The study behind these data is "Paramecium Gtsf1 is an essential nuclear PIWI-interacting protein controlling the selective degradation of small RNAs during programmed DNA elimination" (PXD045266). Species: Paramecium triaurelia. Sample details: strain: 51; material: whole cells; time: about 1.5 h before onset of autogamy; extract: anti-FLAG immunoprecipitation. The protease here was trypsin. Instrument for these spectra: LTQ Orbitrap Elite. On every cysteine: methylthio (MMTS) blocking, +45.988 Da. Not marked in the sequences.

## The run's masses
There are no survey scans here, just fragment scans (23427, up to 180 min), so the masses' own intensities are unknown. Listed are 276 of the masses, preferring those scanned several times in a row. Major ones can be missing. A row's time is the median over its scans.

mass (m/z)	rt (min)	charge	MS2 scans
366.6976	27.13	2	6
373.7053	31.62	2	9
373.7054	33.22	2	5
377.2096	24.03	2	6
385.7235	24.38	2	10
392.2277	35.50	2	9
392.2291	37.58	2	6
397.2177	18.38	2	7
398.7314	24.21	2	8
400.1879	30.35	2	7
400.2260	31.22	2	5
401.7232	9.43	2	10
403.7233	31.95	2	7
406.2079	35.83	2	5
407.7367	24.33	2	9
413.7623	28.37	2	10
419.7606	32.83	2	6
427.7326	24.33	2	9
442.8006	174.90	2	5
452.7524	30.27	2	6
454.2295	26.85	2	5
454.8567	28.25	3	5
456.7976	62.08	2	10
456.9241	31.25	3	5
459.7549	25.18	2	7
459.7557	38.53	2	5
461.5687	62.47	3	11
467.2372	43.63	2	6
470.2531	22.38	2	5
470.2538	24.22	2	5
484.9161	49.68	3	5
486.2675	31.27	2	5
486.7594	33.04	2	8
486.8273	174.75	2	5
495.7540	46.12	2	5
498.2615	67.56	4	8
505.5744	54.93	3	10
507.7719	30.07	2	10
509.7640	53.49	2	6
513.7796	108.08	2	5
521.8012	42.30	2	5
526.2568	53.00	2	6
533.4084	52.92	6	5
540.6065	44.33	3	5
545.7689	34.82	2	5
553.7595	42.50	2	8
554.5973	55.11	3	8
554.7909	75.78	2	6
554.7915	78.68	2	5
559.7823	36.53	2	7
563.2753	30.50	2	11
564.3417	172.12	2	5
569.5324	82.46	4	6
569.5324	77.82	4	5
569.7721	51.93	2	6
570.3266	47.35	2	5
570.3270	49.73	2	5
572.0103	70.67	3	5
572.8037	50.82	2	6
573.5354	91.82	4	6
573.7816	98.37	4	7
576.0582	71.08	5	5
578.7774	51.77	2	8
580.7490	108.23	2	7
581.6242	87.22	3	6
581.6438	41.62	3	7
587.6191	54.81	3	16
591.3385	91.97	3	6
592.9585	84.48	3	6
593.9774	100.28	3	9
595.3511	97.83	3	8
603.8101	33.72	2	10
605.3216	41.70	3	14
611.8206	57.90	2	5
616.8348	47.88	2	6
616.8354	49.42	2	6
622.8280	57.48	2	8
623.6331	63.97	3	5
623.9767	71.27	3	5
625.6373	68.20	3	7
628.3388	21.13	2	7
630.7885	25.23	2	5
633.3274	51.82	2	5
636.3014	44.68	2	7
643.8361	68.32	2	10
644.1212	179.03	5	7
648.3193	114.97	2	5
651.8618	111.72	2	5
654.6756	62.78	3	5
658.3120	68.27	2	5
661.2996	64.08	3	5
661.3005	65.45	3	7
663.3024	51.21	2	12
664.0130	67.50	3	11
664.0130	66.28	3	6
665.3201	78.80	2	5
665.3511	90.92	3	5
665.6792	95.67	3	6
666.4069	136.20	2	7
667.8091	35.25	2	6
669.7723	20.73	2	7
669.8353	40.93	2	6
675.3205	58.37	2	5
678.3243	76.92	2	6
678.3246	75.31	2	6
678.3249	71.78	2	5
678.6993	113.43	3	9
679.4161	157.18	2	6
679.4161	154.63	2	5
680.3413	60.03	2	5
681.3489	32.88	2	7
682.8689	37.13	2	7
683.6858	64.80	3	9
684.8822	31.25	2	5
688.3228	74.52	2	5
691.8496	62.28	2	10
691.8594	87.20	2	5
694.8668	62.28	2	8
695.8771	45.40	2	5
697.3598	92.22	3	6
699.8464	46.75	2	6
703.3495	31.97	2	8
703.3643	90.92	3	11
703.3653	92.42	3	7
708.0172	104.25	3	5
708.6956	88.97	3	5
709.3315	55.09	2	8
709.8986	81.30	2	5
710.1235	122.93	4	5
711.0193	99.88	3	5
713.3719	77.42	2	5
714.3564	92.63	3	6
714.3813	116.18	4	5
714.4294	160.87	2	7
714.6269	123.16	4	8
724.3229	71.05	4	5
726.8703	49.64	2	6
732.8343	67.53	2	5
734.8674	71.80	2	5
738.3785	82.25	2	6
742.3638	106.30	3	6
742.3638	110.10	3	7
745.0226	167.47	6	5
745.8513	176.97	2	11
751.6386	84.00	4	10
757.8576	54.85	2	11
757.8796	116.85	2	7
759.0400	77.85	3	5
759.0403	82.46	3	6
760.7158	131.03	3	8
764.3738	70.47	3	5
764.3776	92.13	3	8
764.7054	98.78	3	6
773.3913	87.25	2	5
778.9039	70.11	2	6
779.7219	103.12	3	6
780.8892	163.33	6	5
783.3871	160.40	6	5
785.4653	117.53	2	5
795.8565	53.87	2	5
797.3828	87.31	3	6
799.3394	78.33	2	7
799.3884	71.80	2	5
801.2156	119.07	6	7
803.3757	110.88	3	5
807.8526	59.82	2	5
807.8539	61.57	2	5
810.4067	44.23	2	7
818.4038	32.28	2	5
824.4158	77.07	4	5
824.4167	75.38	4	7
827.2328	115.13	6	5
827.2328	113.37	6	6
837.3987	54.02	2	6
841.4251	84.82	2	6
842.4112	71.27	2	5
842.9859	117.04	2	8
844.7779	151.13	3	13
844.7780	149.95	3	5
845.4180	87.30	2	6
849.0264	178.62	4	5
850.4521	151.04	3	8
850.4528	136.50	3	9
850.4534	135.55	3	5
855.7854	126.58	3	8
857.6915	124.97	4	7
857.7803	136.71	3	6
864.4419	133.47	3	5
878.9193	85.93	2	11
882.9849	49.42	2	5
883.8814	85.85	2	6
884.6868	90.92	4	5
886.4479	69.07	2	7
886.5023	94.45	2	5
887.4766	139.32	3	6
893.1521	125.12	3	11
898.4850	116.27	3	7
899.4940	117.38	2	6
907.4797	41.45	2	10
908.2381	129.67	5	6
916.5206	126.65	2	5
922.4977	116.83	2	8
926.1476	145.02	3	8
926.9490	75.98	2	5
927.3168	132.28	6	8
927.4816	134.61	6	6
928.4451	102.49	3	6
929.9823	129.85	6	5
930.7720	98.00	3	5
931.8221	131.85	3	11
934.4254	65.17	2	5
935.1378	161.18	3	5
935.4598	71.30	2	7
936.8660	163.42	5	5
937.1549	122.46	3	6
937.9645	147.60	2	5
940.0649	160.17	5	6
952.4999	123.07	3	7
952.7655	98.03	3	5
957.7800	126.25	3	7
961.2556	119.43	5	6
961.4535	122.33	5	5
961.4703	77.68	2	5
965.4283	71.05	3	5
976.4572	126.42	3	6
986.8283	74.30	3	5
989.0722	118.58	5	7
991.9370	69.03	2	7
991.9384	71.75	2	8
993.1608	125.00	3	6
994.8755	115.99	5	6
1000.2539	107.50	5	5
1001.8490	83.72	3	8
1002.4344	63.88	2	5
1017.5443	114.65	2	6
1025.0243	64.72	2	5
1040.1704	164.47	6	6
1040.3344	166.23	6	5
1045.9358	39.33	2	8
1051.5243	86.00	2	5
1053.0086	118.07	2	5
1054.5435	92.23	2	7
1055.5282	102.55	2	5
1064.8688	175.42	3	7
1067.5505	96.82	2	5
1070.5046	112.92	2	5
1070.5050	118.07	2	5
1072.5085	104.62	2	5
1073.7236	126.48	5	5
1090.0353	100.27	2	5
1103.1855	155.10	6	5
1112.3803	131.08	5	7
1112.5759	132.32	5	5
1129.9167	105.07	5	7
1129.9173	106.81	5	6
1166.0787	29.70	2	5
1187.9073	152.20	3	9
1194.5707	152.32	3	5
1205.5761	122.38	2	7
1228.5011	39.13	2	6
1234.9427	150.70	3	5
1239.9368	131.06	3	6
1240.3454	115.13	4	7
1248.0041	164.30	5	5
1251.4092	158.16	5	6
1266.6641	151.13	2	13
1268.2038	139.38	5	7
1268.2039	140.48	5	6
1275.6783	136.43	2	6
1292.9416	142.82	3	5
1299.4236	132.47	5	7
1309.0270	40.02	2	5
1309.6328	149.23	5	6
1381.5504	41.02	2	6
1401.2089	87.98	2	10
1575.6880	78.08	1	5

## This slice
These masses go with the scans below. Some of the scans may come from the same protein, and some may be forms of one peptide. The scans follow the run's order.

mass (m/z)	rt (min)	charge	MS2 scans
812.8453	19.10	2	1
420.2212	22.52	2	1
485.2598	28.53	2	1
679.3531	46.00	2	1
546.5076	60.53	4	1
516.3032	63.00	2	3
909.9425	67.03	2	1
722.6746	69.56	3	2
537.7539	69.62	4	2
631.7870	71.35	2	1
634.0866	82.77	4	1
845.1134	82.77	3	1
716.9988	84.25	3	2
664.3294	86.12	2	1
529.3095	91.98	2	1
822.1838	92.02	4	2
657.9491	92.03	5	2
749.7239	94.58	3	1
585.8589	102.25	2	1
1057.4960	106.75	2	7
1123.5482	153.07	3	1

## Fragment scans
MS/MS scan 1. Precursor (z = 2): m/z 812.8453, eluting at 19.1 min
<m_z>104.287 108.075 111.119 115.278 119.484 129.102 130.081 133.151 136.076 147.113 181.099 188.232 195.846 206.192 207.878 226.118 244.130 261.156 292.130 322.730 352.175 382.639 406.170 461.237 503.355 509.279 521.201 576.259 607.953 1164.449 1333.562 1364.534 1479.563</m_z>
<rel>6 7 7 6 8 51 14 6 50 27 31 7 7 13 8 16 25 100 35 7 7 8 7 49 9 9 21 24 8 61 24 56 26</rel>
Peptide call: YQNDQREDDAENK
Probability: 99%
Peak labels: 147.113 = y1, 261.156 = y2, 461.237 = y4, 576.259 = y5, 1333.562 = y11, 292.130 = b2, 406.170 = b3, 521.201 = b4, 1164.449 = b9, 1364.534 = b11, 129.102 = y1-H2O, 244.130 = y2-NH3, 136.076 = immonium Y

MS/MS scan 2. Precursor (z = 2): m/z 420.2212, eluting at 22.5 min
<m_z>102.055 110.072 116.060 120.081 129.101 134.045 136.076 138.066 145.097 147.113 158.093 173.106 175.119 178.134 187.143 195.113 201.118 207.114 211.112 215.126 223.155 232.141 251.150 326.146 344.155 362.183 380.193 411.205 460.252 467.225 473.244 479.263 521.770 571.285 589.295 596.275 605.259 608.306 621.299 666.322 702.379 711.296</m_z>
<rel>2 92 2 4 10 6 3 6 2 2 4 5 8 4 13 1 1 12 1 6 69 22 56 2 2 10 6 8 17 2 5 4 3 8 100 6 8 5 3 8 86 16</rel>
Peptide call: HLEVEGR
Probability: 99%
Peak labels: 175.119 = y1, 232.141 = y2, 460.252 = y4, 589.295 = y5, 702.379 = y6, 251.150 = b2, 380.193 = b3, 479.263 = b4, 608.306 = b5, 158.093 = y1-NH3, 344.155 = y3-NH3, 571.285 = y5-H2O, 362.183 = b3-H2O, 223.155 = a2, 102.055 = immonium E, 110.072 = immonium H

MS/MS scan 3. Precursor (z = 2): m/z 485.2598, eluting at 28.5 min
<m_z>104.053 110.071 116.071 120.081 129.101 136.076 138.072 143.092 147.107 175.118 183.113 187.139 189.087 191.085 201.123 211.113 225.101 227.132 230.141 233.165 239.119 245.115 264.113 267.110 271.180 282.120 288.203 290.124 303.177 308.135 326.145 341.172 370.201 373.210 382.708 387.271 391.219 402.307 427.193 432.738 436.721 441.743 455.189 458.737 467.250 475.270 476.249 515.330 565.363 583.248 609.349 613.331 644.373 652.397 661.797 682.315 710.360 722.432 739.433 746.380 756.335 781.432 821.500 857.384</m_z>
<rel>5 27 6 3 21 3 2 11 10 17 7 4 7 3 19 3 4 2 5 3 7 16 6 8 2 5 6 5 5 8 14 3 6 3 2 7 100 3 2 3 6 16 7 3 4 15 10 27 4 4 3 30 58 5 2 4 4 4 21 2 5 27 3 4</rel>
Peptide call: TSHEINLR
Probability: 50%
Alternative assignments: TSHEINIR - 50%
Peak labels (top candidate): 175.118 = y1, 288.203 = y2, 515.330 = y4, 644.373 = y5, 781.432 = y6, 391.219 = y6++, 189.087 = b2, 326.145 = b3, 455.189 = b4, 682.315 = b6, 271.180 = y2-NH3, 382.708 = y6-NH3++, 308.135 = b3-H2O, 427.193 = a4, 476.249 = parent-H2O++, 267.110 = int. HE, 110.071 = immonium H

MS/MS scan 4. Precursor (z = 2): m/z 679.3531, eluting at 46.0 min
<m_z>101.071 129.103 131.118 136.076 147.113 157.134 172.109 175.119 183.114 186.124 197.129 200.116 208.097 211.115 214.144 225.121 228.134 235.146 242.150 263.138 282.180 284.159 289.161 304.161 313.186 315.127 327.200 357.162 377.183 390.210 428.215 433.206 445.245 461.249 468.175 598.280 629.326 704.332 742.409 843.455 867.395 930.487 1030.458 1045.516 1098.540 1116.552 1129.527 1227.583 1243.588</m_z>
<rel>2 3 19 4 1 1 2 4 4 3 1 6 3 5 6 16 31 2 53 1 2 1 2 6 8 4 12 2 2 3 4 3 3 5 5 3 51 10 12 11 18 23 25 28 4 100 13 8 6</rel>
Peptide call: IQADSTLPVEER
Probability: 99%
Peak labels: 175.119 = y1, 304.161 = y2, 433.206 = y3, 629.326 = y5, 742.409 = y6, 843.455 = y7, 930.487 = y8, 1045.516 = y9, 1116.552 = y10, 242.150 = b2, 313.186 = b3, 428.215 = b4, 1098.540 = y10-H2O, 1227.583 = y11-NH3, 225.121 = b2-NH3, 598.280 = b6-H2O, 197.129 = int. PV, 315.127 = int. QAD, 101.071 = immonium Q
Probably co-isolated: INVYYNEATGGR, 2+, precursor 678.83. Ions: 228.134 = b2, 289.161 = y3, 327.200 = b3, 390.210 = y4, 461.249 = y5, 704.332 = y7, 867.395 = y8, 1030.458 = y9, 1129.527 = y10

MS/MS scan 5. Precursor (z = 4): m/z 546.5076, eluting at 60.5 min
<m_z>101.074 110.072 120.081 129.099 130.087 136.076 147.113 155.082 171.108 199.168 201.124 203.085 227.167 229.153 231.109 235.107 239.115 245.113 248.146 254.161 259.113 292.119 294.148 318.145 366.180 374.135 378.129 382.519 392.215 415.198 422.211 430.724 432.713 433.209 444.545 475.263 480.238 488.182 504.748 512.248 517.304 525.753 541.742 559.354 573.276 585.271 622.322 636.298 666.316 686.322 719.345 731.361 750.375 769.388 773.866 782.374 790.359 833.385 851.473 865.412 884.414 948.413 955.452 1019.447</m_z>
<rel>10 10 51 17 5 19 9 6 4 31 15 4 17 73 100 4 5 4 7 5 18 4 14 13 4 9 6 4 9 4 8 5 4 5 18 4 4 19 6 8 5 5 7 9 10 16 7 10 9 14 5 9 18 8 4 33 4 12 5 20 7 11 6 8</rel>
Peptide call: QFDDIPRPGHADFTYQM(ox)K picked at isotope +1
Probability: 99%
Peak labels: 147.113 = y1, 294.148 = y2, 422.211 = y3, 585.271 = y4, 686.322 = y5, 833.385 = y6, 948.413 = y7, 1019.447 = y8, 782.374 = y13++, 636.298 = y16+++, 130.087 = y1-NH3, 622.322 = y5-CH4SO, 769.388 = y6-CH4SO, 884.414 = y7-CH4SO, 955.452 = y8-CH4SO, 750.375 = y13-CH4SO++, 773.866 = y13-NH3++, 374.135 = b3-NH3, 488.182 = b4-H2O, 504.748 = b9-H2O++, 573.276 = b10-H2O++, 666.316 = b12-H2O++, 378.129 = int. FDD, 110.072 = immonium H, 120.081 = immonium F, 136.076 = immonium Y

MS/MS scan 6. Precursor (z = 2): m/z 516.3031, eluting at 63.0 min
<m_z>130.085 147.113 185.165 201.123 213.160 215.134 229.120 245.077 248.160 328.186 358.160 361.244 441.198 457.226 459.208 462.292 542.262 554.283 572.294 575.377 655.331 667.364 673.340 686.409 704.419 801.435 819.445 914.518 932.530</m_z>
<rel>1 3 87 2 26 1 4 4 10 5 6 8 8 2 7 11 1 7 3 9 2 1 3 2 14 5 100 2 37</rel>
Peptide call: VLDELTLTK
Probability: 99%
Peak labels: 147.113 = y1, 248.160 = y2, 361.244 = y3, 462.292 = y4, 575.377 = y5, 704.419 = y6, 819.445 = y7, 932.530 = y8, 213.160 = b2, 328.186 = b3, 457.226 = b4, 130.085 = y1-NH3, 686.409 = y6-H2O, 801.435 = y7-H2O, 914.518 = y8-H2O, 185.165 = a2, 201.123 = int. LD-CO, 229.120 = int. LD, 245.077 = int. DE, 358.160 = int. LDE, 459.208 = int. DELT

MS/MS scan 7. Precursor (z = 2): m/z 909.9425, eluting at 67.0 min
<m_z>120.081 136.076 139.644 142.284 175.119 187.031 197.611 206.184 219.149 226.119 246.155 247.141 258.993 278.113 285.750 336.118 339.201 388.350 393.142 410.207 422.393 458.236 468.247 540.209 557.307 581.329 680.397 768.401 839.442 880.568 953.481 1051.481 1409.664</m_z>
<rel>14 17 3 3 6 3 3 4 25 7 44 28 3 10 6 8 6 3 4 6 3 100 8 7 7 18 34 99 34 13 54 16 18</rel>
Peptide call: VFYNDNLNAPNVPDAR
Probability: 99%
Peak labels: 175.119 = y1, 246.155 = y2, 458.236 = y4, 557.307 = y5, 768.401 = y7, 839.442 = y8, 953.481 = y9, 1409.664 = y13, 247.141 = b2, 410.207 = b3, 1051.481 = b9, 468.247 = y9-H2O++, 219.149 = a2, 278.113 = int. YN, 393.142 = int. YND, 540.209 = int. FYND, 120.081 = immonium F, 136.076 = immonium Y

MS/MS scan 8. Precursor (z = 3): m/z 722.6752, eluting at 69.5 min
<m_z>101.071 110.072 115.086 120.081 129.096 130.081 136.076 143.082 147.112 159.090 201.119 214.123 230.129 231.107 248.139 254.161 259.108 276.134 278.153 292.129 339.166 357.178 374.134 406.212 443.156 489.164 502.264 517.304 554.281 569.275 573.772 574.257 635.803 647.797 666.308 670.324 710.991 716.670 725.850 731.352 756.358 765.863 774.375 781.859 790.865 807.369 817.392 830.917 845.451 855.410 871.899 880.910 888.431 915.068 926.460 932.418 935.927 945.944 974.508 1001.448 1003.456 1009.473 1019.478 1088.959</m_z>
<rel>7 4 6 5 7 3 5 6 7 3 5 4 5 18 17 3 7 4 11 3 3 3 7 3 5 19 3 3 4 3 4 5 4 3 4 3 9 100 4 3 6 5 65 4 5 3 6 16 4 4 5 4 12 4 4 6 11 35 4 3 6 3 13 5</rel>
Peptide call: QFDDIPRPGHADFTYQMK
Probability: 99%
Peak labels: 147.112 = y1, 278.153 = y2, 406.212 = y3, 569.275 = y4, 670.324 = y5, 817.392 = y6, 932.418 = y7, 1003.456 = y8, 647.797 = y11++, 725.850 = y12++, 774.375 = y13++, 830.917 = y14++, 888.431 = y15++, 945.944 = y16++, 1019.478 = y17++, 276.134 = b2, 880.910 = b15++, 765.863 = y13-NH3++, 259.108 = b2-NH3, 374.134 = b3-NH3, 489.164 = b4-NH3, 1009.473 = b9-NH3, 573.772 = b10-NH3++, 666.308 = b12-H2O++, 790.865 = b14-NH3++, 871.899 = b15-H2O++, 935.927 = b16-H2O++, 1001.448 = b17-H2O++, 101.071 = a1, 248.139 = a2, 716.670 = parent-H2O+++, 254.161 = int. PR, 292.129 = int. YQ, 110.072 = immonium H, 120.081 = immonium F, 136.076 = immonium Y

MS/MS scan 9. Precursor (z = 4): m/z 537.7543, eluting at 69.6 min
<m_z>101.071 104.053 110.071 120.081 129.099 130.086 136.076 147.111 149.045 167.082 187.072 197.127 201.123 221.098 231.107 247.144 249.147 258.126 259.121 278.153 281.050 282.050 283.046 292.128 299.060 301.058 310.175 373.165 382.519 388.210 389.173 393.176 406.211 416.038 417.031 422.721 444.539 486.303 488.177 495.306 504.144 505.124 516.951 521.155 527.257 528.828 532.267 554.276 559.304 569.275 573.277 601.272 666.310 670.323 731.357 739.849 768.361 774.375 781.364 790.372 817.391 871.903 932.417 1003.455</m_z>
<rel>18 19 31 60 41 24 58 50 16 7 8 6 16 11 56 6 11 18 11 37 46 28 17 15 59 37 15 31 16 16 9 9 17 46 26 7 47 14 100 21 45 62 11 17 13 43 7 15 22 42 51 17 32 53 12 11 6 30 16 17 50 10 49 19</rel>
Peptide call: QFD(-h2o)DIPRPGHADFTYQMK
Probability: 45%
Alternative assignments: QFDD(-h2o)IPRPGHADFTYQMK - 45%
Peak labels (top candidate): 147.111 = y1, 278.153 = y2, 406.211 = y3, 569.275 = y4, 670.323 = y5, 817.391 = y6, 932.417 = y7, 1003.455 = y8, 774.375 = y13++, 554.276 = y14+++, 488.177 = b4, 573.277 = b10++, 382.519 = b10+++, 666.310 = b12++, 444.539 = b12+++, 739.849 = b13++, 790.372 = b14++, 871.903 = b15++, 130.086 = y1-NH3, 258.126 = b2-H2O, 781.364 = b14-H2O++, 101.071 = a1, 187.072 = int. AD, 292.128 = int. YQ, 393.176 = int. TYQ, 104.053 = immonium M, 110.071 = immonium H, 120.081 = immonium F, 136.076 = immonium Y

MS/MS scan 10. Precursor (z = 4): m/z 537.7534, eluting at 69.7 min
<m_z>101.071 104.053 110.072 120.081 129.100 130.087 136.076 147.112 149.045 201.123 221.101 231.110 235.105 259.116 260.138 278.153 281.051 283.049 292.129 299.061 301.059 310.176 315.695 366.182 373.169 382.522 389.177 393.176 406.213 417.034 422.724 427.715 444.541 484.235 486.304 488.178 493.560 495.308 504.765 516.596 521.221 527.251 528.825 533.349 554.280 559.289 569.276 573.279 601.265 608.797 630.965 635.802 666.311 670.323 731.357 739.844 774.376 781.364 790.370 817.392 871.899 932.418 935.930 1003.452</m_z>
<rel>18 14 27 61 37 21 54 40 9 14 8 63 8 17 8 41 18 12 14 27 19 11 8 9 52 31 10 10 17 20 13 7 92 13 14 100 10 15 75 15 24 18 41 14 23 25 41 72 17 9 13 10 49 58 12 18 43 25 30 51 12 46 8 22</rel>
Peptide call: QFD(-h2o)DIPRPGHADFTYQMK
Probability: 45%
Alternative assignments: QFDD(-h2o)IPRPGHADFTYQMK - 45%
Peak labels (top candidate): 147.112 = y1, 278.153 = y2, 406.213 = y3, 569.276 = y4, 670.323 = y5, 817.392 = y6, 932.418 = y7, 1003.452 = y8, 484.235 = y12+++, 774.376 = y13++, 554.280 = y14+++, 488.178 = b4, 601.265 = b5, 427.715 = b7++, 573.279 = b10++, 382.522 = b10+++, 608.797 = b11++, 666.311 = b12++, 444.541 = b12+++, 739.844 = b13++, 790.370 = b14++, 527.251 = b14+++, 871.899 = b15++, 935.930 = b16++, 130.087 = y1-NH3, 781.364 = b14-H2O++, 101.071 = a1, 292.129 = int. YQ, 393.176 = int. TYQ, 104.053 = immonium M, 110.072 = immonium H, 120.081 = immonium F, 136.076 = immonium Y

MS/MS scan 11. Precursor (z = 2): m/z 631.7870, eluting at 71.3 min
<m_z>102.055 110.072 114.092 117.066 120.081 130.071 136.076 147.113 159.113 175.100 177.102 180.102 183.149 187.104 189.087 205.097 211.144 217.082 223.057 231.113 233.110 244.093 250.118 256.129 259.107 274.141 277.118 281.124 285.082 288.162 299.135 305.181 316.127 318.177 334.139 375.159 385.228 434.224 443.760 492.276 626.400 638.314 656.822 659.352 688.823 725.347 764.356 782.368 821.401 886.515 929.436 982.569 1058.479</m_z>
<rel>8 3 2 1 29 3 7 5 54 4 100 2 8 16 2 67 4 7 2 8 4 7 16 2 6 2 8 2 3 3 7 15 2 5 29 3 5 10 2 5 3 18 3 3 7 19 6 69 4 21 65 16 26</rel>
Peptide call: GFEFGSGFEGTK
Probability: 99%
Peak labels: 147.113 = y1, 305.181 = y3, 434.224 = y4, 638.314 = y6, 725.347 = y7, 782.368 = y8, 929.436 = y9, 1058.479 = y10, 205.097 = b2, 334.139 = b3, 764.356 = y8-H2O, 316.127 = b3-H2O, 177.102 = a2, 259.107 = int. FE-H2O, 277.118 = int. FE, 102.055 = immonium E, 120.081 = immonium F

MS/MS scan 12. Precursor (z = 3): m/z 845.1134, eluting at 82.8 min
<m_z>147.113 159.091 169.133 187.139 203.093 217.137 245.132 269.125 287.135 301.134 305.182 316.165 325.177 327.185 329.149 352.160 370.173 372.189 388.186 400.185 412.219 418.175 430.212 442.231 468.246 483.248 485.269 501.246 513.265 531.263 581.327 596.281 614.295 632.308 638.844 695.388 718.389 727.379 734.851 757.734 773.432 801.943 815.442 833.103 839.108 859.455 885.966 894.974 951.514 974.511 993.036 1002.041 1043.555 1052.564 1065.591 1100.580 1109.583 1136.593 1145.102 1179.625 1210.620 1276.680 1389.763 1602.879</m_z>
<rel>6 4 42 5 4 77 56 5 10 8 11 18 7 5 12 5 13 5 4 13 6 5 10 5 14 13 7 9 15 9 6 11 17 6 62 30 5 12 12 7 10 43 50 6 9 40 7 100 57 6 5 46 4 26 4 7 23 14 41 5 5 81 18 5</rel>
Peptide call: LMANTTIADGGVLPNIHPHLYSAK
Probability: 99%
Peak labels: 147.113 = y1, 305.182 = y3, 468.246 = y4, 581.327 = y5, 718.389 = y6, 815.442 = y7, 1065.591 = y9, 1179.625 = y10, 1276.680 = y11, 638.844 = y11++, 1389.763 = y12, 695.388 = y12++, 773.432 = y14++, 1602.879 = y15, 801.943 = y15++, 859.455 = y16++, 894.974 = y17++, 951.514 = y18++, 1002.041 = y19++, 1052.564 = y20++, 1109.583 = y21++, 1145.102 = y22++, 1210.620 = y23++, 245.132 = b2, 430.212 = b4, 531.263 = b5, 632.308 = b6, 885.966 = y17-H2O++, 993.036 = y19-H2O++, 1043.555 = y20-H2O++, 1100.580 = y21-H2O++, 1136.593 = y22-NH3++, 614.295 = b6-H2O, 727.379 = b7-H2O, 217.137 = a2, 839.108 = parent-H2O+++, 269.125 = int. ANT-H2O, 287.135 = int. ANT, 329.149 = int. DGGV, 388.186 = int. ANTT, 418.175 = int. MANT, 501.246 = int. HLYS

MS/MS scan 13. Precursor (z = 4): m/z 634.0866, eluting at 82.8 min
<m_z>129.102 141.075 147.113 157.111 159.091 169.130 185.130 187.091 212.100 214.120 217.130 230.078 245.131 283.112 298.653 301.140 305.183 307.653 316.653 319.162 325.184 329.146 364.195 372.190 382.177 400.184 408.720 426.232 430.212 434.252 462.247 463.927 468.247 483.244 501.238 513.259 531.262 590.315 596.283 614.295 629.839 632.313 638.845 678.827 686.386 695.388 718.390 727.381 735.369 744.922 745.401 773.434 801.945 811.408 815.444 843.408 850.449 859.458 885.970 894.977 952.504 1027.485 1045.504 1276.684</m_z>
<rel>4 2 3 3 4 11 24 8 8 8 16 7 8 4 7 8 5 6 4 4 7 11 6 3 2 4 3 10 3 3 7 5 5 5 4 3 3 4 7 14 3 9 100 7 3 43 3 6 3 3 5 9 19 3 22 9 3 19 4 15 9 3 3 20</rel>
Same neutral mass as scan 12, in a different charge state and at about the same time. Recurring here: that scan's y7, y11, y11++, y12++, y14++, y15++, y16++ and y17++.
Peptide call: LMANTTIADGGVLPNIHPHLYSAK
Probability: 99%
Peak labels: 147.113 = y1, 305.183 = y3, 468.247 = y4, 718.390 = y6, 815.444 = y7, 952.504 = y8, 590.315 = y10++, 1276.684 = y11, 638.845 = y11++, 426.232 = y11+++, 695.388 = y12++, 463.927 = y12+++, 744.922 = y13++, 773.434 = y14++, 801.945 = y15++, 859.458 = y16++, 894.977 = y17++, 245.131 = b2, 430.212 = b4, 531.262 = b5, 632.313 = b6, 745.401 = b7, 1045.504 = b11, 129.102 = y1-H2O, 686.386 = y12-H2O++, 850.449 = y16-H2O++, 885.970 = y17-H2O++, 614.295 = b6-H2O, 727.381 = b7-H2O, 1027.485 = b11-H2O, 185.130 = int. IA, 214.120 = int. GGV, 230.078 = int. DGG, 329.146 = int. DGGV, 462.247 = int. PNIH

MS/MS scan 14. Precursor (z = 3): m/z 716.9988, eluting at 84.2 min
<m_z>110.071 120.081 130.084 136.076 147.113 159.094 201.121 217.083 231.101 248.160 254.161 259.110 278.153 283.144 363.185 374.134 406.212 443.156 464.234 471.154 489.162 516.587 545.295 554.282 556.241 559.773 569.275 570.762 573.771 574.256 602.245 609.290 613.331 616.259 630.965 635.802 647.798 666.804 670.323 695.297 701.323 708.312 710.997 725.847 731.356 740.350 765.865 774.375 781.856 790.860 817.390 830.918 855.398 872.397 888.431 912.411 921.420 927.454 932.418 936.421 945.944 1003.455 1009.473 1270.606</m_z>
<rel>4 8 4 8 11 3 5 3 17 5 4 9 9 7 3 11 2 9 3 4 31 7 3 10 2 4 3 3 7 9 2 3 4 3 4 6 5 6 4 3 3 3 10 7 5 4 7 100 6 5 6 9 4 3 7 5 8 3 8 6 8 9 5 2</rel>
Compared with scan 8, the neutral mass is about 17.03 Da lighter. The peaks in common include that scan's y7, y8, y11++, y12++, y13++, y14++, y15++ and y16++. Shifted by that mass, divided by the ion's charge: that scan's b2 to 259.110, b15++ to 872.397.
Peptide call: (pyro)-QFDDIPRPGHADFTYQMK
Probability: 99%
Peak labels: 147.113 = y1, 278.153 = y2, 406.212 = y3, 569.275 = y4, 670.323 = y5, 817.390 = y6, 932.418 = y7, 1003.455 = y8, 570.762 = y9++, 647.798 = y11++, 725.847 = y12++, 774.375 = y13++, 830.918 = y14++, 888.431 = y15++, 945.944 = y16++, 630.965 = y16+++, 259.110 = b2, 374.134 = b3, 489.162 = b4, 602.245 = b5, 855.398 = b7, 1009.473 = b9, 573.771 = b10++, 609.290 = b11++, 666.804 = b12++, 790.860 = b14++, 872.397 = b15++, 936.421 = b16++, 130.084 = y1-NH3, 765.865 = y13-NH3++, 471.154 = b4-H2O, 781.856 = b14-H2O++, 710.997 = parent-H2O+++, 254.161 = int. PR, 545.295 = int. PRPGH, 110.071 = immonium H, 120.081 = immonium F, 136.076 = immonium Y

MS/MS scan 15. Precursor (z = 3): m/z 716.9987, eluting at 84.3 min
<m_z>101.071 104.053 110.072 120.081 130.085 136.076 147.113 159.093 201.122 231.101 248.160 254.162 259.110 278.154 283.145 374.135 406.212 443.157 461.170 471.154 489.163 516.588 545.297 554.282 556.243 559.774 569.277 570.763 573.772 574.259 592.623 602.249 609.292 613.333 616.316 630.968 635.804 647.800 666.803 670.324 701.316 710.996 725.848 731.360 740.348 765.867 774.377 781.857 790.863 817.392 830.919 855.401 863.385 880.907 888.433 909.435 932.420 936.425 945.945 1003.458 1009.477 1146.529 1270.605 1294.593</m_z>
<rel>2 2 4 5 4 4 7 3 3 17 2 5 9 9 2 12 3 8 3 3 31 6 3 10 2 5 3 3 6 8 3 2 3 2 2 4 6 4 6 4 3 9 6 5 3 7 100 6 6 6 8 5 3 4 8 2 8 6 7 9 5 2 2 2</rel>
Same precursor as scan 14 and at about the same time. Recurring here: that scan's y9++, y11++, y12++, y13++, y14++, y15++, y16++ and y16+++.
Peptide call: (pyro)-QFDDIPRPGHADFTYQMK
Probability: 99%
Peak labels: 147.113 = y1, 278.154 = y2, 406.212 = y3, 569.277 = y4, 670.324 = y5, 817.392 = y6, 932.420 = y7, 1003.458 = y8, 570.763 = y9++, 1294.593 = y11, 647.800 = y11++, 725.848 = y12++, 774.377 = y13++, 830.919 = y14++, 888.433 = y15++, 592.623 = y15+++, 945.945 = y16++, 630.968 = y16+++, 259.110 = b2, 374.135 = b3, 489.163 = b4, 602.249 = b5, 855.401 = b7, 1009.477 = b9, 1146.529 = b10, 573.772 = b10++, 609.292 = b11++, 666.803 = b12++, 790.863 = b14++, 936.425 = b16++, 130.085 = y1-NH3, 765.867 = y13-NH3++, 471.154 = b4-H2O, 781.857 = b14-H2O++, 863.385 = b15-H2O++, 461.170 = a4, 710.996 = parent-H2O+++, 254.162 = int. PR, 545.297 = int. PRPGH, 101.071 = immonium Q, 104.053 = immonium M, 110.072 = immonium H, 120.081 = immonium F, 136.076 = immonium Y

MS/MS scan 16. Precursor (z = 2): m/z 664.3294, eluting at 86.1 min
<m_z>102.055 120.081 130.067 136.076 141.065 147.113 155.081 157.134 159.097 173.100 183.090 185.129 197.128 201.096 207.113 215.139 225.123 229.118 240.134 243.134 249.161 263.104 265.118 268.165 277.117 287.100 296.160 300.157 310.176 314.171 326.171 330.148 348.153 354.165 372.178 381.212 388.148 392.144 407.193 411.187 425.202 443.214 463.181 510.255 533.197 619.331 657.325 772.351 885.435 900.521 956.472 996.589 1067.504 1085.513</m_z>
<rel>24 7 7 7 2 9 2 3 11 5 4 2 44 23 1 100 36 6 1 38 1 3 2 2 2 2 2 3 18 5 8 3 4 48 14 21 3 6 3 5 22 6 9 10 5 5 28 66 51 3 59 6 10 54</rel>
Peptide call: ELEALDFEAYK
Probability: 90%
Peak labels: 147.113 = y1, 310.176 = y2, 381.212 = y3, 510.255 = y4, 657.325 = y5, 772.351 = y6, 885.435 = y7, 956.472 = y8, 1085.513 = y9, 243.134 = b2, 372.178 = b3, 443.214 = b4, 1067.504 = y9-H2O, 225.123 = b2-H2O, 354.165 = b3-H2O, 425.202 = b4-H2O, 102.055 = a1, 215.139 = a2, 157.134 = int. AL-CO, 185.129 = int. AL, 229.118 = int. LD, 263.104 = int. DF, 277.117 = int. FE, 296.160 = int. LEA-H2O, 300.157 = int. ALD, 314.171 = int. LEA, 348.153 = int. FEA, 392.144 = int. DFE, 463.181 = int. DFEA, 120.081 = immonium F, 136.076 = immonium Y

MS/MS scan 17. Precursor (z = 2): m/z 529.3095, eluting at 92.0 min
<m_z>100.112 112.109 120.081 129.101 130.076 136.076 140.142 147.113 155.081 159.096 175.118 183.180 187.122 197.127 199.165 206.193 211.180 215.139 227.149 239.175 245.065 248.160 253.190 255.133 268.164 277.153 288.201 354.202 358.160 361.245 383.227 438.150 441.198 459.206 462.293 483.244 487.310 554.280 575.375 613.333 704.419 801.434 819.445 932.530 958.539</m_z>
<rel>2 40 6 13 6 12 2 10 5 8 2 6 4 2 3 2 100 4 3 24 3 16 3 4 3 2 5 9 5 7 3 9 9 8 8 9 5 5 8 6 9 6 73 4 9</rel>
Compared with scan 6, this peptide measures about 26.01 Da heavier. Shared peaks include that scan's y1, y2, y3, y4, y5, y6, y7 and y8. Moved by the same mass: scan 6's b2 to 239.175, b3 to 354.202, b4 to 483.244.
Peptide call: (+26)-VLDELTLTK
Probability: 75%
Peak labels: 147.113 = y1, 248.160 = y2, 361.245 = y3, 462.293 = y4, 575.375 = y5, 704.419 = y6, 819.445 = y7, 932.530 = y8, 239.175 = b2, 354.202 = b3, 483.244 = b4, 129.101 = y1-H2O, 801.434 = y7-H2O, 211.180 = a2, 197.127 = int. LT-H2O, 215.139 = int. LT, 358.160 = int. LDE, 459.206 = int. DELT

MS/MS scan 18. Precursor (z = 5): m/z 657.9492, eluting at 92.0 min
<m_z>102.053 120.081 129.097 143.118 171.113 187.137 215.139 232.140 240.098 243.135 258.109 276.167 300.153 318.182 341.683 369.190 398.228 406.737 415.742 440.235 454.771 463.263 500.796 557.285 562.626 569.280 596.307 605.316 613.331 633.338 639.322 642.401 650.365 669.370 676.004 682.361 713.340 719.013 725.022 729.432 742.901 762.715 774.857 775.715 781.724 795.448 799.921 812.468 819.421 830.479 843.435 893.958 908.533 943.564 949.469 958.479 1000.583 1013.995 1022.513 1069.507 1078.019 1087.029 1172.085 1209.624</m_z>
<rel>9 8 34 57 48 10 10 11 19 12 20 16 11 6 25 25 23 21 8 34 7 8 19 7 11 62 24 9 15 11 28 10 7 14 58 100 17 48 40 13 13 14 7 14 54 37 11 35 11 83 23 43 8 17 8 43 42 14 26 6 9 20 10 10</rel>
Peptide call: VAFKPVSTIGLEQETSNFKGEDIILEAHGR
Probability: 99%
Peak labels: 232.140 = y2, 440.235 = y4, 569.280 = y5, 682.361 = y6, 341.683 = y6++, 795.448 = y7, 398.228 = y7++, 908.533 = y8, 454.771 = y8++, 1209.624 = y11, 605.316 = y11++, 669.370 = y12++, 742.901 = y13++, 799.921 = y14++, 843.435 = y15++, 562.626 = y15+++, 893.958 = y16++, 596.307 = y16+++, 958.479 = y17++, 639.322 = y17+++, 1022.513 = y18++, 1087.029 = y19++, 725.022 = y19+++, 762.715 = y20+++, 1172.085 = y21++, 781.724 = y21+++, 819.421 = y22+++, 171.113 = b2, 318.182 = b3, 642.401 = b6, 729.432 = b7, 830.479 = b8, 415.742 = b8++, 943.564 = b9, 1000.583 = b10, 500.796 = b10++, 949.469 = y17-H2O++, 1013.995 = y18-NH3++, 1078.019 = y19-H2O++, 812.468 = b8-H2O, 406.737 = b8-H2O++, 143.118 = a2, 215.139 = int. TI, 240.098 = int. EQ-H2O, 243.135 = int. LE, 258.109 = int. EQ, 120.081 = immonium F

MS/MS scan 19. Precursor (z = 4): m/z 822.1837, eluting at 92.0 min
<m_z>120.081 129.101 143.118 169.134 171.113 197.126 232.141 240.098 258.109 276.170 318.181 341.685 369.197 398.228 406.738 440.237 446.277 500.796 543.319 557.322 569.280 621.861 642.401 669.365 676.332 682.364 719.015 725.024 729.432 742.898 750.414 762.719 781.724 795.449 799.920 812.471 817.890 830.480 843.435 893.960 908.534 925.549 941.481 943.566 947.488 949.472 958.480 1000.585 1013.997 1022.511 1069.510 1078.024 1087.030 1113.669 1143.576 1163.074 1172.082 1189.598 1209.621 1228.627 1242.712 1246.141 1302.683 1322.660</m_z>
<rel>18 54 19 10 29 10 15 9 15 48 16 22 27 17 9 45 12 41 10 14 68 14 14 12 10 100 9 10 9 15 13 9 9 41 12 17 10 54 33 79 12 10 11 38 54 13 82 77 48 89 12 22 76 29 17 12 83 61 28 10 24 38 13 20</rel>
Same neutral mass as scan 18, at another charge and at about the same time. Recurring here: scan 18's y16++, y17++, y18++, y19++, y19+++, y20+++, y21++ and y21+++.
Peptide call: VAFKPVSTIGLEQETSNFKGEDIILEAHGR
Probability: 99%
Peak labels: 232.141 = y2, 369.197 = y3, 440.237 = y4, 569.280 = y5, 682.364 = y6, 341.685 = y6++, 795.449 = y7, 398.228 = y7++, 908.534 = y8, 1209.621 = y11, 669.365 = y12++, 742.898 = y13++, 799.920 = y14++, 843.435 = y15++, 893.960 = y16++, 958.480 = y17++, 1022.511 = y18++, 1087.030 = y19++, 725.024 = y19+++, 1143.576 = y20++, 762.719 = y20+++, 1172.082 = y21++, 781.724 = y21+++, 1228.627 = y22++, 1322.660 = y24++, 947.488 = y26+++, 171.113 = b2, 318.181 = b3, 446.277 = b4, 642.401 = b6, 729.432 = b7, 830.480 = b8, 943.566 = b9, 1000.585 = b10, 500.796 = b10++, 1113.669 = b11, 1242.712 = b12, 621.861 = b12++, 750.414 = b14++, 1189.598 = b22++, 1246.141 = b23++, 1302.683 = b24++, 949.472 = y17-H2O++, 1013.997 = y18-NH3++, 1078.024 = y19-H2O++, 1163.074 = y21-H2O++, 812.471 = b8-H2O, 406.738 = b8-H2O++, 925.549 = b9-H2O, 143.118 = a2, 240.098 = int. EQ-H2O, 258.109 = int. EQ, 276.170 = int. FK, 120.081 = immonium F

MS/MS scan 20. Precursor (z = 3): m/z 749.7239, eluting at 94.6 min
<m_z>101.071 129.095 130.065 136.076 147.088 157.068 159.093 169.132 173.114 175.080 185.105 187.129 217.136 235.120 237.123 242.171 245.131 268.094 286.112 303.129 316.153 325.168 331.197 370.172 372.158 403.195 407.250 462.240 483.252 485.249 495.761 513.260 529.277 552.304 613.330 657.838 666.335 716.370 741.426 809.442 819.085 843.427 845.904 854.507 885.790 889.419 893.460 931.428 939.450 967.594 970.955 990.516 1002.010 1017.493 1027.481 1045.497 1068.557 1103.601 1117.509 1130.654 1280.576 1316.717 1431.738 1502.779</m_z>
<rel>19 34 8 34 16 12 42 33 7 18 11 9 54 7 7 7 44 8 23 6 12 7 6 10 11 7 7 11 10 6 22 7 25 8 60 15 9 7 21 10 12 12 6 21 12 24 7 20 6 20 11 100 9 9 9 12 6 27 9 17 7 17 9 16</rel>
Compared with scan 13, this peptide measures about 286.17 Da lighter. Shared peaks include that scan's b2 and b11. Moved by the same mass, divided by the ion's charge: scan 13's y7 to 529.277 (y4 here), y8 to 666.335 (y5 here), y11 to 990.516 (y8 here), y11++ to 495.761 (y8++ here), y12++ to 552.304 (y9++ here).
Peptide call: LMANTTIADGGVLPNIHPHLY
Probability: 99%
Peak labels: 529.277 = y4, 666.335 = y5, 893.460 = y7, 990.516 = y8, 495.761 = y8++, 1103.601 = y9, 552.304 = y9++, 1316.717 = y12, 1431.738 = y13, 716.370 = y13++, 1502.779 = y14, 1002.010 = y19++, 245.131 = b2, 1045.497 = b11, 1027.481 = b11-H2O, 217.136 = a2, 136.076 = immonium Y

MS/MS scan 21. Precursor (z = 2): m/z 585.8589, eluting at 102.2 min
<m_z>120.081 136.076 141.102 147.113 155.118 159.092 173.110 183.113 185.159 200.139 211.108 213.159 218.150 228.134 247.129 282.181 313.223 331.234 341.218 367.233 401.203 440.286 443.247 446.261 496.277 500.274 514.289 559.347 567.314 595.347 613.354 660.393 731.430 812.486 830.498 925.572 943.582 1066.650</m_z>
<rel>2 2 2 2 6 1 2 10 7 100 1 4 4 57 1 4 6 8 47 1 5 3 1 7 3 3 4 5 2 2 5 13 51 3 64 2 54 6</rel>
Peptide call: NLLVATLDLAK
Probability: 99%
Peak labels: 147.113 = y1, 218.150 = y2, 331.234 = y3, 446.261 = y4, 559.347 = y5, 660.393 = y6, 731.430 = y7, 830.498 = y8, 943.582 = y9, 228.134 = b2, 341.218 = b3, 440.286 = b4, 812.486 = y8-H2O, 925.572 = y9-H2O, 211.108 = b2-NH3, 595.347 = b6-NH3, 200.139 = a2, 313.223 = a3, 213.159 = int. LV, 401.203 = int. ATLD, 443.247 = int. TLDL

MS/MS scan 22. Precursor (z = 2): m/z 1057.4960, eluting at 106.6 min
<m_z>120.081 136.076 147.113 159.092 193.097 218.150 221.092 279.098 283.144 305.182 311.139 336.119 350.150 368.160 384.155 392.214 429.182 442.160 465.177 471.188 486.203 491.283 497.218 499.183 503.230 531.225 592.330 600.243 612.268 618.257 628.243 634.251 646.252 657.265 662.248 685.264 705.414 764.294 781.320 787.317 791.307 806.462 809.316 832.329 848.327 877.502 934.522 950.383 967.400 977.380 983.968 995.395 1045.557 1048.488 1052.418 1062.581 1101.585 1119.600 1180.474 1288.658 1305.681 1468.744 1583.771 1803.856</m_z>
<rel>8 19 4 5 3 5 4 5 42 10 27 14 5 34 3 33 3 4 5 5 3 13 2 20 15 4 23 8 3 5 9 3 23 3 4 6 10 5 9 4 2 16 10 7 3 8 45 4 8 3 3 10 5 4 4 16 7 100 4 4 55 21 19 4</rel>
Peptide call: unknown

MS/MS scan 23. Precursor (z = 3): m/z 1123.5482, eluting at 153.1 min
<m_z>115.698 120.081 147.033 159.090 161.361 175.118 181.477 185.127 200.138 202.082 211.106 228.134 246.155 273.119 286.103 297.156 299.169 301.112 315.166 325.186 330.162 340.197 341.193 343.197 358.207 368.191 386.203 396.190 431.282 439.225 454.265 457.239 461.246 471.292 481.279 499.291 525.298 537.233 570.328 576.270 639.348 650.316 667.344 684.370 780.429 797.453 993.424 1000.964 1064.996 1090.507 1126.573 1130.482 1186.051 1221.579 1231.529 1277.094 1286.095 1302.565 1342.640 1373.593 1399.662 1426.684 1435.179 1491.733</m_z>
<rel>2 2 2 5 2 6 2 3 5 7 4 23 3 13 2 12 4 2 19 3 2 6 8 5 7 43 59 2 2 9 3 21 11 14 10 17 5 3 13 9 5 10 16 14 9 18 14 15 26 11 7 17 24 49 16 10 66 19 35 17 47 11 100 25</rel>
Peptide call: LNSAIANLEAEIQSLADQLAATHSSQDDNTAR picked at isotope +1
Probability: 99%
Peak labels: 175.118 = y1, 246.155 = y2, 461.246 = y4, 576.270 = y5, 993.424 = y9, 1130.482 = y10, 1231.529 = y11, 1302.565 = y12, 1373.593 = y13, 1000.964 = y19++, 1064.996 = y20++, 1186.051 = y22++, 1221.579 = y23++, 1286.095 = y24++, 1342.640 = y25++, 1399.662 = y26++, 1435.179 = y27++, 1491.733 = y28++, 228.134 = b2, 315.166 = b3, 386.203 = b4, 499.291 = b5, 570.328 = b6, 684.370 = b7, 797.453 = b8, 1126.573 = b11, 1277.094 = y24-H2O++, 211.106 = b2-NH3, 297.156 = b3-H2O, 368.191 = b4-H2O, 481.279 = b5-H2O, 667.344 = b7-NH3, 780.429 = b8-NH3, 200.138 = a2, 358.207 = a4, 471.292 = a5, 185.127 = int. AI, 202.082 = int. NS, 273.119 = int. NSA, 299.169 = int. IAN, 343.197 = int. SAIA

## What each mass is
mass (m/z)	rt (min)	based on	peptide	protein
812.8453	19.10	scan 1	YQNDQREDDAENK	Uncharacterized protein (A0A8S1TCP9)
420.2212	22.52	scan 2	HLEVEGR	NmrA-like domain-containing protein (A0A8S1TL96)
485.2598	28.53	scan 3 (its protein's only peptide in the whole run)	TSHEINLR (I or L uncertain)	Phosphatidylinositol-4-phosphate 5-kinase (A0A8S1YFI7) (rests on one peptide)
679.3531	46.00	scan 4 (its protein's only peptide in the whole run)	IQADSTLPVEER	Uncharacterized protein (A0A8S1SZ37) (rests on one peptide)
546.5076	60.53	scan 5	QFDDIPRPGHADFTYQM(ox)K picked at isotope +1	Chorismate synthase (A0A8S1UGK9)
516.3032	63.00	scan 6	VLDELTLTK	KRT10 of Homo sapiens (or a close relative), a contaminant
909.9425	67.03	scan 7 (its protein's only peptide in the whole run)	VFYNDNLNAPNVPDAR	Uncharacterized protein (A0A8S1S4A9) (rests on one peptide)
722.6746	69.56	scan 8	QFDDIPRPGHADFTYQMK	Chorismate synthase (A0A8S1UGK9)
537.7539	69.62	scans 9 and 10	QFD(-h2o)DIPRPGHADFTYQMK (site uncertain)	Chorismate synthase (A0A8S1UGK9)
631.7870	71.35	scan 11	GFEFGSGFEGTK	Chorismate synthase (A0A8S1UGK9)
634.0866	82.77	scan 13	LMANTTIADGGVLPNIHPHLYSAK	Histone H2A (A0A8S1YAJ7)
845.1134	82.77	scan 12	LMANTTIADGGVLPNIHPHLYSAK	Histone H2A (A0A8S1YAJ7)
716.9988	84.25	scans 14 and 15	(pyro)-QFDDIPRPGHADFTYQMK	Chorismate synthase (A0A8S1UGK9)
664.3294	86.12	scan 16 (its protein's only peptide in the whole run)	ELEALDFEAYK	Uncharacterized protein (A0A8S1SZ41) (rests on one peptide)
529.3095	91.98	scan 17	(+26)-VLDELTLTK (uncertain)	KRT10 of Homo sapiens (or a close relative), a contaminant, if the peptide is right
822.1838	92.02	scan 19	VAFKPVSTIGLEQETSNFKGEDIILEAHGR	Chorismate synthase (A0A8S1UGK9)
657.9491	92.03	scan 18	VAFKPVSTIGLEQETSNFKGEDIILEAHGR	Chorismate synthase (A0A8S1UGK9)
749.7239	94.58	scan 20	LMANTTIADGGVLPNIHPHLY	Histone H2A (A0A8S1YAJ7)
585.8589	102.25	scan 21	NLLVATLDLAK	a variant or close relative of NmrA-like domain-containing protein (A0A8S1TL96)
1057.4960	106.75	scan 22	unknown	-
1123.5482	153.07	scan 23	LNSAIANLEAEIQSLADQLAATHSSQDDNTAR picked at isotope +1	Uncharacterized protein (A0A8S1TCP9)

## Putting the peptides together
- Scans 1 and 23: 2 peptides of Uncharacterized protein (POCTA_138.1.T0210210, A0A8S1TCP9, Paramecium octaurelia). These scans cover residues 114-126 and 337-368 of its 435 residues.
- Scans 2 and 21: 2 peptides of NmrA-like domain-containing protein (POCTA_138.1.T0260045, A0A8S1TL96, Paramecium octaurelia) or of its close relatives.
- Scans 5, 8, 9, 10, 11, 14, 15, 18 and 19: 3 peptides of Chorismate synthase (POCTA_138.1.T0430112, A0A8S1UGK9, Paramecium octaurelia). These scans cover residues 96-113, 254-265 and 302-331 of its 1388 residues.
- Scans 12, 13 and 20: 2 peptides of Histone H2A (POCTA_138.1.T1040120, A0A8S1YAJ7, Paramecium octaurelia). These scans cover residues 103-126 of its 133 residues.